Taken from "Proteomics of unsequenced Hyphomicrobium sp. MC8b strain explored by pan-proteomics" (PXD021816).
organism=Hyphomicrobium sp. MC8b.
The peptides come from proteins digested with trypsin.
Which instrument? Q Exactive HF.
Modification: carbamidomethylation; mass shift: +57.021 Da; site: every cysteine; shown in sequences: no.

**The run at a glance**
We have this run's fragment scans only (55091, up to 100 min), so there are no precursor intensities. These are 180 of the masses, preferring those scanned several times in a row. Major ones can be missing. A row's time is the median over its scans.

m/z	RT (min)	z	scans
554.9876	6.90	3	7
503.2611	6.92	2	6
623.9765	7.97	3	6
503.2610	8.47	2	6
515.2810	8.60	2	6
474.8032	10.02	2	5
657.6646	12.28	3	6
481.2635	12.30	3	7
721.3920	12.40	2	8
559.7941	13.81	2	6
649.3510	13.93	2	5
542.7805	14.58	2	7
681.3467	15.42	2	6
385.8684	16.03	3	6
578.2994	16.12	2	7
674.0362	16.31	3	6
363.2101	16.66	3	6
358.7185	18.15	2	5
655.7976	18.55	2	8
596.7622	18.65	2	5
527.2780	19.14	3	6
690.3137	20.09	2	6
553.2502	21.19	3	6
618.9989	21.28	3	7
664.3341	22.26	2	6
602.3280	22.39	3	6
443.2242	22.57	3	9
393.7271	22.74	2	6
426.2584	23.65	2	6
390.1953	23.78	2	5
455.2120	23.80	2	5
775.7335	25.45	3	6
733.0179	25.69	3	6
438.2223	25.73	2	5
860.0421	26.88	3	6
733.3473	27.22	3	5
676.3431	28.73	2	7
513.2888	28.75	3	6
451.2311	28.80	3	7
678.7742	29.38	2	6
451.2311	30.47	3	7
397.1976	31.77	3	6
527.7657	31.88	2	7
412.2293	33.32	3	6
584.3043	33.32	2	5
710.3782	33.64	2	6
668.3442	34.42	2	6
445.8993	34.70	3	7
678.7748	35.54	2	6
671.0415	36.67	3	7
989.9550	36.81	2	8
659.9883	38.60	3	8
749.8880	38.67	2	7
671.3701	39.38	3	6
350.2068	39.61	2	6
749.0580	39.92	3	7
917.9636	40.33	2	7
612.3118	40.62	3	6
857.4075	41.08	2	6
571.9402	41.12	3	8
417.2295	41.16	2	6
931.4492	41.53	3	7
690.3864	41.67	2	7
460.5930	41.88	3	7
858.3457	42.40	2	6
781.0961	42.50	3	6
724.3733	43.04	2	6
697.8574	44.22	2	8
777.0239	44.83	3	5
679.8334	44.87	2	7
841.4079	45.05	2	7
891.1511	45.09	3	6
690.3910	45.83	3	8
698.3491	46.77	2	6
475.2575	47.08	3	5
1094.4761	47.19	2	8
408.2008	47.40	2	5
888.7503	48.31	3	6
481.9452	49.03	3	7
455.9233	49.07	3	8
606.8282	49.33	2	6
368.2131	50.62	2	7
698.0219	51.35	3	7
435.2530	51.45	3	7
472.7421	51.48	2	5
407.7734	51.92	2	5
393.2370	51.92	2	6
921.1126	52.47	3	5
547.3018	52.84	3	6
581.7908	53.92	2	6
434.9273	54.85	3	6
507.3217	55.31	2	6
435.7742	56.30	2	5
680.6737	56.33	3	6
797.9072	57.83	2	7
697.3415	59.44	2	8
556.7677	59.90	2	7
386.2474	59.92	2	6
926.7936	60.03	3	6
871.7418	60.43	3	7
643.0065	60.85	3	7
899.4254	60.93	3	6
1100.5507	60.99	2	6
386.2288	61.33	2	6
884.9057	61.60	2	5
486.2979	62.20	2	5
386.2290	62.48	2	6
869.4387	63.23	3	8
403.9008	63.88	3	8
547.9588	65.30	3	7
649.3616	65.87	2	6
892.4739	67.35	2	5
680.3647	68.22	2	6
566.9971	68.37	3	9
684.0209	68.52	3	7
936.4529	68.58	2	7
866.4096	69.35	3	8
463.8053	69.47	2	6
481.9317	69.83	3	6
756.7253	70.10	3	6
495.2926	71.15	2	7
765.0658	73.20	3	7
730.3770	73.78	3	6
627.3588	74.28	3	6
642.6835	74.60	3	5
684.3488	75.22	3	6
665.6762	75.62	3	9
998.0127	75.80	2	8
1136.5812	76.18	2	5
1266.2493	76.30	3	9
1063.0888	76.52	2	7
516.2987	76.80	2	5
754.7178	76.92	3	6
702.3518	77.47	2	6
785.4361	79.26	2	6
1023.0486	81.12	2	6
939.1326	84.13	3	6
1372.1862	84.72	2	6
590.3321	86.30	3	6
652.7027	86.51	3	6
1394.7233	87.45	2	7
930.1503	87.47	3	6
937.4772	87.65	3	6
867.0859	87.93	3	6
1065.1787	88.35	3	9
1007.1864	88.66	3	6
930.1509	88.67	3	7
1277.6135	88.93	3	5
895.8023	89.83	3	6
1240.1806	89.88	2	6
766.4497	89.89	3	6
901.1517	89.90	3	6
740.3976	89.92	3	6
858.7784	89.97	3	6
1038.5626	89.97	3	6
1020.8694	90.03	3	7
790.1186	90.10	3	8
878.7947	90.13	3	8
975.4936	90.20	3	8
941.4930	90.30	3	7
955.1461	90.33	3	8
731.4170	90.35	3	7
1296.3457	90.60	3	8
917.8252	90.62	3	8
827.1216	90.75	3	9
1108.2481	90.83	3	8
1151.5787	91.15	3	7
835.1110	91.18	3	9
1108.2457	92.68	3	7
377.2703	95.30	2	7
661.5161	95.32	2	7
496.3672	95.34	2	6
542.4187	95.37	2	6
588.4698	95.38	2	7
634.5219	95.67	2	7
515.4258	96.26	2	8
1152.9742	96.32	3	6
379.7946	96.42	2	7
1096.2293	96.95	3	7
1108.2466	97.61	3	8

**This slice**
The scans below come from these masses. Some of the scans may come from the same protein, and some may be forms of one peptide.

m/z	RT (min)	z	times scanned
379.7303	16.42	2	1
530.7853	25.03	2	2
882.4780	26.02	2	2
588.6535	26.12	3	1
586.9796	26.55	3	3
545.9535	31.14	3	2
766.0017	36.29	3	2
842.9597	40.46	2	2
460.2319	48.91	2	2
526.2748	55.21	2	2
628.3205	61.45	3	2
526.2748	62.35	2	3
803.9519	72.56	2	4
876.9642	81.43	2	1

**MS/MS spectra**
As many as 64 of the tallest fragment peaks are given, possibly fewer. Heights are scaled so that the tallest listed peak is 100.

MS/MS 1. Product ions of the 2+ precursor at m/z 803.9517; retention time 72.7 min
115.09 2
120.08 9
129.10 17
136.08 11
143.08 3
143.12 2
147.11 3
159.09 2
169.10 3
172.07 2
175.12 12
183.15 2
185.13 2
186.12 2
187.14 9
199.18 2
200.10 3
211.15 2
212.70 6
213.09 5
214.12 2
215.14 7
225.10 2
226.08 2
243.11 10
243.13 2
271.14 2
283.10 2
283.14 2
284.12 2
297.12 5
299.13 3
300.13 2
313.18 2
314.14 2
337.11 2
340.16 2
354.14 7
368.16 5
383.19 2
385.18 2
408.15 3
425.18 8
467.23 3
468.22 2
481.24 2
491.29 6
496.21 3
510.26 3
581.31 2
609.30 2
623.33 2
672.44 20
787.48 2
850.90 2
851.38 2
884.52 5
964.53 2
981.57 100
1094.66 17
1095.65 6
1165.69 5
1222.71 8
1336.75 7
Putative peptide: AAQNGALPPDLSLIAR
Probability: 99%
Labelled peaks: [(175.12, "y1"), (672.44, "y6"), (884.52, "y8"), (981.57, "y9"), (491.29, "y9^2"), (1094.66, "y10"), (1165.69, "y11"), (1222.71, "y12"), (1336.75, "y13"), (143.08, "b2"), (271.14, "b3"), (385.18, "b4"), (964.53, "y9-17"), (368.16, "b4-17"), (425.18, "b5-17"), (496.21, "b6-17"), (609.30, "b7-17"), (115.09, "a2"), (172.07, "internal-NG"), (183.15, "internal-LP-28"), (185.13, "internal-AL"), (200.10, "internal-AQ"), (211.15, "internal-LP"), (213.09, "internal-PD"), (243.11, "internal-QN"), (300.13, "internal-QNG"), (314.14, "internal-AQN")]

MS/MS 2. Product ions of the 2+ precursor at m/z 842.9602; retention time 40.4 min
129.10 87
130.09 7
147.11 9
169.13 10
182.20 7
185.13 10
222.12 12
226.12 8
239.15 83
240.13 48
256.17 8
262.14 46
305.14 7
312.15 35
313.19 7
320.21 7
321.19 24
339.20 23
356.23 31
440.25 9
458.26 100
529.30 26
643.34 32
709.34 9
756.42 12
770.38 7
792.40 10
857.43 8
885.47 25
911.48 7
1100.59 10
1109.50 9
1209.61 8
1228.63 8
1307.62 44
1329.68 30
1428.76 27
Putative peptide: QKVTE[+14.0157]SIEINAPAE[+14.0157]K
Probability: 85%
Could also be: something unlisted (prob. 15%)
Labelled peaks: [(147.11, "y1"), (458.26, "y4"), (529.30, "y5"), (643.34, "y6"), (756.42, "y7"), (885.47, "y8"), (1228.63, "y11"), (1329.68, "y12"), (1428.76, "y13"), (356.23, "b3"), (129.10, "y1-18"), (130.09, "y1-17"), (239.15, "b2-18"), (240.13, "b2-17"), (339.20, "b3-17"), (440.25, "b4-17"), (911.48, "b8-18"), (312.15, "internal-PAE[+14.0157]")]

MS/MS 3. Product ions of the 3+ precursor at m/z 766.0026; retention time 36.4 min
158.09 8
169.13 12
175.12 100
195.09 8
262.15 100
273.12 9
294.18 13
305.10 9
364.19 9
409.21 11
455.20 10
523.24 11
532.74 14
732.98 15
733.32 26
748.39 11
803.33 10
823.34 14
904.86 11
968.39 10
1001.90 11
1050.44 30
Putative peptide: VPPGHYFMMGDNRDNSTDSR
Probability: 90%
Labelled peaks: [(175.12, "y1"), (262.15, "y2"), (532.74, "y9^2"), (823.34, "y14^2"), (904.86, "y15^2"), (1001.90, "y17^2"), (1050.44, "y18^2"), (732.98, "y19^3"), (294.18, "b3"), (158.09, "y1-17"), (169.13, "a2"), (195.09, "internal-GH"), (455.20, "internal-PGHY"), (733.32, "internal-PGHYFM")]

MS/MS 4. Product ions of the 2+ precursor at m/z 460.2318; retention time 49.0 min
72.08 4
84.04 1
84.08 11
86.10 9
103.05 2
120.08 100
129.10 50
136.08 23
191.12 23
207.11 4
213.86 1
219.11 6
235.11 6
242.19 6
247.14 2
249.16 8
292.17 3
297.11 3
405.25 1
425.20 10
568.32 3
Putative peptide: not identified

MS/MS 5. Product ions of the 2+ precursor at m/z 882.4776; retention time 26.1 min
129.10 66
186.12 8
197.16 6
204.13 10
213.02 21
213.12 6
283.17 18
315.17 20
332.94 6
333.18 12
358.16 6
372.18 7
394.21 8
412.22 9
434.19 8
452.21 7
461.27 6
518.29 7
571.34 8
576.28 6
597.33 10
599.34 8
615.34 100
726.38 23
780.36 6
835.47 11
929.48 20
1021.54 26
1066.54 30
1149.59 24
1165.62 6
Putative peptide: KIEEVVHWQPGKEGK
Probability: 99%
From: 4a-hydroxytetrahydrobiopterin dehydratase (SAMN04488557_3873, A0A1I7NW31, Hyphomicrobium facile)
Labelled peaks: [(204.13, "y2"), (333.18, "y3"), (461.27, "y4"), (518.29, "y5"), (615.34, "y6"), (929.48, "y8"), (1066.54, "y9"), (1165.62, "y10"), (599.34, "b5"), (835.47, "b7"), (1021.54, "b8"), (1149.59, "b9"), (129.10, "y1-18"), (186.12, "y2-18"), (315.17, "y3-18"), (597.33, "y6-18"), (726.38, "y7-17"), (571.34, "a5"), (283.17, "internal-PGK"), (358.16, "internal-EEV"), (372.18, "internal-IEE"), (452.21, "internal-HWQ")]

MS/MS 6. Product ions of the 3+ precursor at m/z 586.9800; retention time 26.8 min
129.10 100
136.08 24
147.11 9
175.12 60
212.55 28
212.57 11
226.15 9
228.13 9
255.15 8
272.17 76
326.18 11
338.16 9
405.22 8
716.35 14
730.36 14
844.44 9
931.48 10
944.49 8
Putative peptide: none found

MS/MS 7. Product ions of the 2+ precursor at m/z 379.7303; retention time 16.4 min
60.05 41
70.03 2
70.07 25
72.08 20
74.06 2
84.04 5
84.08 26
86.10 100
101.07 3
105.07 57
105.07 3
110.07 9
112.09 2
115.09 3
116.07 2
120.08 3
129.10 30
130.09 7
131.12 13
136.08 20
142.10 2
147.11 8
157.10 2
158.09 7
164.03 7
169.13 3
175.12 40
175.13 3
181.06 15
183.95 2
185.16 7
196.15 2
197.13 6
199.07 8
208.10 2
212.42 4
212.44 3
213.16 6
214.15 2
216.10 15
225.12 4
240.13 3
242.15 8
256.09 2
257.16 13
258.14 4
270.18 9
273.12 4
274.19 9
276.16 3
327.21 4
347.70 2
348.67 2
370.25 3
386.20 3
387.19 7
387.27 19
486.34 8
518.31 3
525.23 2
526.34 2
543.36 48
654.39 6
Putative peptide: SQGVIVR
Probability: 99%
Labelled peaks: [(175.12, "y1"), (274.19, "y2"), (387.27, "y3"), (486.34, "y4"), (543.36, "y5"), (216.10, "b2"), (273.12, "b3"), (158.09, "y1-17"), (257.16, "y2-17"), (370.25, "y3-17"), (526.34, "y5-17"), (654.39, "y6-17"), (199.07, "b2-17"), (256.09, "b3-17"), (60.05, "a1"), (129.10, "internal-GV-28"), (157.10, "internal-GV"), (185.16, "internal-VI-28"), (213.16, "internal-VI"), (270.18, "internal-GVI"), (72.08, "immonium V"), (84.04, "immonium Q-17"), (86.10, "immonium L/I"), (101.07, "immonium Q"), (112.09, "immonium R-17")]

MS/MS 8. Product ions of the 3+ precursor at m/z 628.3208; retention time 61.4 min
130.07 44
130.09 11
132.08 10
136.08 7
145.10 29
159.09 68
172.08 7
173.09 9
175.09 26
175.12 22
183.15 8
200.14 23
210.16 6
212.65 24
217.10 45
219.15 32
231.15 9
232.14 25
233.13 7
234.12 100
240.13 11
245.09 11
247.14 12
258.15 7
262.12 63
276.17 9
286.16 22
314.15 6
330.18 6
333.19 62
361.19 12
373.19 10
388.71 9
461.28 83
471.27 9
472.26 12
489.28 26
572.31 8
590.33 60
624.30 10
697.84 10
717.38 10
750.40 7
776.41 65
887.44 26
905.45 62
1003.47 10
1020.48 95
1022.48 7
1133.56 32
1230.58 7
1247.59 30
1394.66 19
Putative peptide: unidentified

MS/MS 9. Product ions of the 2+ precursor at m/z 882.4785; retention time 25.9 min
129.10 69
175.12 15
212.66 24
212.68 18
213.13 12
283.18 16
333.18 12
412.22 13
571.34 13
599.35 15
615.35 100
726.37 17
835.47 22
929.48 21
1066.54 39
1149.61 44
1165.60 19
The same precursor as scan 5 and at about the same time. The peaks in common include scan 5's b5, b7, b9, y3, y6, y8, y9 and y10.
Putative peptide: KIEEVVHWQPGKEGK
Probability: 90%
From: 4a-hydroxytetrahydrobiopterin dehydratase (SAMN04488557_3873, A0A1I7NW31, Hyphomicrobium facile)
Labelled peaks: [(333.18, "y3"), (615.35, "y6"), (929.48, "y8"), (1066.54, "y9"), (1165.60, "y10"), (599.35, "b5"), (835.47, "b7"), (1149.61, "b9"), (129.10, "y1-18"), (726.37, "y7-17"), (571.34, "a5"), (283.18, "internal-PGK"), (412.22, "internal-PGKE")]

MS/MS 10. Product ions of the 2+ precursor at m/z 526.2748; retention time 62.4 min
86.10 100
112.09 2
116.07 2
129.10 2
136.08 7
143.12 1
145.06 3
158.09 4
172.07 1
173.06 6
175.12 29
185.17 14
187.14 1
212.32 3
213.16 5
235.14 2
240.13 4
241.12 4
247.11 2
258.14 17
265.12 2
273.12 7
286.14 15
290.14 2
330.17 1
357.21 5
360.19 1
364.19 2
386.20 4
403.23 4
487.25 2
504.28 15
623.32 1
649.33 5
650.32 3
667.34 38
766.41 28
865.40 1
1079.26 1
Putative peptide: SAVDYLLDR
Probability: 45%
Could also be: something unlisted (prob. 55%)
From: Uncharacterized protein (HYPDE_27748, N0B171, Hyphomicrobium denitrificans), if the peptide is right
Labelled peaks: [(175.12, "y1"), (290.14, "y2"), (403.23, "y3"), (258.14, "b3"), (158.09, "y1-17"), (273.12, "y2-17"), (386.20, "y3-17"), (240.13, "b3-18"), (286.14, "internal-AVD"), (86.10, "immonium L/I"), (112.09, "immonium R-17"), (136.08, "immonium Y")]

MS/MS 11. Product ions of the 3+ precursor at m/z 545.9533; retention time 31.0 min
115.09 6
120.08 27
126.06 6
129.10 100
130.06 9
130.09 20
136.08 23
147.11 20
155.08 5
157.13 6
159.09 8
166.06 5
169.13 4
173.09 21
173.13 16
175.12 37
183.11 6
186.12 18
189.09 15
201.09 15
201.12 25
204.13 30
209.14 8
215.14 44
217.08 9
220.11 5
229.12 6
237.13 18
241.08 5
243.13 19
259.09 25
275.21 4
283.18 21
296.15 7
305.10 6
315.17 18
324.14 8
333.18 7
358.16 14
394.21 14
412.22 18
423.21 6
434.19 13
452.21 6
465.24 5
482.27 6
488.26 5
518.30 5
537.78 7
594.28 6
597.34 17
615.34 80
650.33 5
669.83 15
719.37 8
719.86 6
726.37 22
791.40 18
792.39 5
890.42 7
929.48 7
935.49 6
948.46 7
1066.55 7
Against scan 5, the neutral mass is about 128.10 Da lighter. Recurring here: that scan's y2, y3, y5, y6, y8 and y9.
Putative peptide: IEEVVHWQPGKEGK
Probability: 98%
From: 4a-hydroxytetrahydrobiopterin dehydratase (SAMN04488557_3873, A0A1I7NW31, Hyphomicrobium facile)
Labelled peaks: [(147.11, "y1"), (204.13, "y2"), (333.18, "y3"), (518.30, "y5"), (615.34, "y6"), (929.48, "y8"), (465.24, "y8^2"), (1066.55, "y9"), (243.13, "b2"), (129.10, "y1-18"), (130.09, "y1-17"), (186.12, "y2-18"), (315.17, "y3-18"), (597.34, "y6-18"), (726.37, "y7-17"), (215.14, "a2"), (283.18, "internal-PGK"), (358.16, "internal-EEV"), (412.22, "internal-PGKE"), (452.21, "internal-HWQ"), (159.09, "immonium W")]

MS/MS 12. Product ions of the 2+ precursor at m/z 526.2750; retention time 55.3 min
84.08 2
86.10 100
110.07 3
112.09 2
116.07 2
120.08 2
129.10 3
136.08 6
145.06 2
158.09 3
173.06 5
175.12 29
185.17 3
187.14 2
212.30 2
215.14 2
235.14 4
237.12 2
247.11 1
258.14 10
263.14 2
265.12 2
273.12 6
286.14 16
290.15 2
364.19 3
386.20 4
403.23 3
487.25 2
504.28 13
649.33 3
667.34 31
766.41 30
Putative peptide: SAVDYLLDR
Probability: 45%
Could also be: something unlisted (prob. 55%)
From: Uncharacterized protein (HYPDE_27748, N0B171, Hyphomicrobium denitrificans), if the peptide is right
Labelled peaks: [(175.12, "y1"), (290.15, "y2"), (403.23, "y3"), (258.14, "b3"), (649.33, "b6"), (158.09, "y1-17"), (273.12, "y2-17"), (386.20, "y3-17"), (286.14, "internal-AVD"), (86.10, "immonium L/I"), (112.09, "immonium R-17"), (136.08, "immonium Y")]

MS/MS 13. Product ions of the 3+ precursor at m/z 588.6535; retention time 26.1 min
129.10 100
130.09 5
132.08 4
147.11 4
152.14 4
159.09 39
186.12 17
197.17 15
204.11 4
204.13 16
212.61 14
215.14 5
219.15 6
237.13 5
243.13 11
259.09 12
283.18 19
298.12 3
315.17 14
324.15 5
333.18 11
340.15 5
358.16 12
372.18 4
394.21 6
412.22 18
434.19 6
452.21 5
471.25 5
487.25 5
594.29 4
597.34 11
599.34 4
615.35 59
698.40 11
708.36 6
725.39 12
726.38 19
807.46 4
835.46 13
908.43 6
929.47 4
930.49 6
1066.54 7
Same neutral mass as scan 5, at another charge and at about the same time. The peaks in common include scan 5's b5, b7, y2, y3, y6, y8 and y9.
Putative peptide: KIEEVVHWQPGKEGK
Probability: 99%
From: 4a-hydroxytetrahydrobiopterin dehydratase (SAMN04488557_3873, A0A1I7NW31, Hyphomicrobium facile)
Labelled peaks: [(147.11, "y1"), (204.13, "y2"), (333.18, "y3"), (615.35, "y6"), (929.47, "y8"), (1066.54, "y9"), (599.34, "b5"), (698.40, "b6"), (835.46, "b7"), (129.10, "y1-18"), (130.09, "y1-17"), (186.12, "y2-18"), (315.17, "y3-18"), (597.34, "y6-18"), (725.39, "y7-18"), (726.38, "y7-17"), (215.14, "internal-IE-28"), (237.13, "internal-VH"), (243.13, "internal-IE"), (259.09, "internal-EE"), (283.18, "internal-PGK"), (324.15, "internal-HW"), (340.15, "internal-EEV-18"), (358.16, "internal-EEV"), (372.18, "internal-IEE"), (412.22, "internal-PGKE"), (452.21, "internal-HWQ"), (471.25, "internal-IEEV"), (159.09, "immonium W")]

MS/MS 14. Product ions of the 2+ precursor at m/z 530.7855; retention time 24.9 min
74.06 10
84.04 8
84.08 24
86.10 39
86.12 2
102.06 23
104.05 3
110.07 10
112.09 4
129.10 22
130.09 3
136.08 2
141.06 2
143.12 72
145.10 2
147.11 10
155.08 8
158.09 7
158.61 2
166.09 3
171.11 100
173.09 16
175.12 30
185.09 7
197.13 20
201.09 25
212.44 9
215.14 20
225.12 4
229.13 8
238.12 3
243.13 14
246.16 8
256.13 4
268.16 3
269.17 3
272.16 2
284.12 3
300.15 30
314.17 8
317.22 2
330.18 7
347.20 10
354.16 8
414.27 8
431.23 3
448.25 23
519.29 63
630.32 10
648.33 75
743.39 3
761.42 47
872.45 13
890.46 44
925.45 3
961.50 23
Putative peptide: VAELEATTAR
Probability: 99%
From: Porin (SAMN04488557_4032, A0A1I7NWI8, Hyphomicrobium facile)
Labelled peaks: [(175.12, "y1"), (246.16, "y2"), (347.20, "y3"), (448.25, "y4"), (519.29, "y5"), (648.33, "y6"), (761.42, "y7"), (890.46, "y8"), (961.50, "y9"), (171.11, "b2"), (300.15, "b3"), (158.09, "y1-17"), (229.13, "y2-17"), (330.18, "y3-17"), (431.23, "y4-17"), (630.32, "y6-18"), (872.45, "y8-18"), (143.12, "a2"), (272.16, "a3"), (145.10, "internal-AT-28"), (155.08, "internal-AT-18"), (173.09, "internal-AT"), (201.09, "internal-AE"), (215.14, "internal-EL-28"), (225.12, "internal-EL-18"), (243.13, "internal-EL"), (314.17, "internal-AEL"), (74.06, "immonium T"), (84.04, "immonium E-18"), (86.10, "immonium L/I"), (102.06, "immonium E"), (112.09, "immonium R-17")]

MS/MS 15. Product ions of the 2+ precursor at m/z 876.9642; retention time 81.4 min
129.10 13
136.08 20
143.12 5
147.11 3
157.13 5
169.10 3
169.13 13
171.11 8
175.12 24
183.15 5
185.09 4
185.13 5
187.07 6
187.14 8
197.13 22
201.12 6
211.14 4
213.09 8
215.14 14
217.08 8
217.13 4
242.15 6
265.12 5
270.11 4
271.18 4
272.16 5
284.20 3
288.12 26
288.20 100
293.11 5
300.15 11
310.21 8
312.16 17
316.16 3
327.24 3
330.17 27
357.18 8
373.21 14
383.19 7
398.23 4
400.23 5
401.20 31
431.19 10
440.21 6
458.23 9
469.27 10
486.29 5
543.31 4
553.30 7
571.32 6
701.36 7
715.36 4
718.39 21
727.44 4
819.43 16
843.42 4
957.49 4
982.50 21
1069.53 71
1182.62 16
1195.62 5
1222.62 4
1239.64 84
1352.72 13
Putative peptide: LTDAIGISYTPFADVR[+14.0157]
Probability: 35%
Could also be: LTDAIGISYTPFAD[+14.0157]VR (prob. 20%); something unlisted (prob. 45%)
Positional isomers that this scan does not fully resolve.
From: LPS-assembly protein LptD (lptD, N0B432, Hyphomicrobium denitrificans), if the peptide is right
Labelled peaks, assuming the first: [(288.20, "y2"), (718.39, "y6"), (819.43, "y7"), (982.50, "y8"), (1069.53, "y9"), (1182.62, "y10"), (1239.64, "y11"), (1352.72, "y12"), (215.14, "b2"), (330.17, "b3"), (401.20, "b4"), (271.18, "y2-17"), (701.36, "y6-17"), (1222.62, "y11-17"), (197.13, "b2-18"), (312.16, "b3-18"), (383.19, "b4-18"), (553.30, "b6-18"), (187.14, "a2"), (373.21, "a4"), (143.12, "internal-IG-28"), (157.13, "internal-AI-28"), (171.11, "internal-IG"), (185.13, "internal-AI"), (187.07, "internal-DA"), (201.12, "internal-IS"), (217.08, "internal-TD"), (242.15, "internal-AIG"), (265.12, "internal-YT"), (270.11, "internal-TDA-18"), (284.20, "internal-IGI"), (288.12, "internal-TDA"), (300.15, "internal-DAI"), (316.16, "internal-PFA"), (357.18, "internal-DAIG"), (431.19, "internal-PFAD"), (136.08, "immonium Y")]

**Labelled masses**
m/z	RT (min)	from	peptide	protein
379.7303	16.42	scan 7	SQGVIVR	-
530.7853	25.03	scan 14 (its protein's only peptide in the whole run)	VAELEATTAR	Porin (A0A1I7NWI8) (rests on one peptide)
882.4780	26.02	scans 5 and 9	KIEEVVHWQPGKEGK	4a-hydroxytetrahydrobiopterin dehydratase (A0A1I7NW31)
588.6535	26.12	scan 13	KIEEVVHWQPGKEGK	4a-hydroxytetrahydrobiopterin dehydratase (A0A1I7NW31)
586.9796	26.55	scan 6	unlabelled	-
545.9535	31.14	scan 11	IEEVVHWQPGKEGK	4a-hydroxytetrahydrobiopterin dehydratase (A0A1I7NW31)
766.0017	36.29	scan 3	VPPGHYFMMGDNRDNSTDSR	-
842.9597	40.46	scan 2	QKVTE[+14.0157]SIEINAPAE[+14.0157]K	-
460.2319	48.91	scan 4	unlabelled	-
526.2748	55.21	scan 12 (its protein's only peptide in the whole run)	SAVDYLLDR (only a guess)	Uncharacterized protein (N0B171), if the peptide is right (rests on one peptide)
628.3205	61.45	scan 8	unlabelled	-
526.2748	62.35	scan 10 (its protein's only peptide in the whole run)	SAVDYLLDR (only a guess)	Uncharacterized protein (N0B171), if the peptide is right (rests on one peptide)
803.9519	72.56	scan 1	AAQNGALPPDLSLIAR	-
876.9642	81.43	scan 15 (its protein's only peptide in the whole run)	LTDAIGISYTPFADVR[+14.0157] (only a guess)	lptD, if the peptide is right (rests on one peptide)

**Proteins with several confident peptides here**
- Scans 5, 9, 11 and 13: 2 peptides of 4a-hydroxytetrahydrobiopterin dehydratase (SAMN04488557_3873, A0A1I7NW31, Hyphomicrobium facile). These scans cover residues 93-107 of its 125 residues.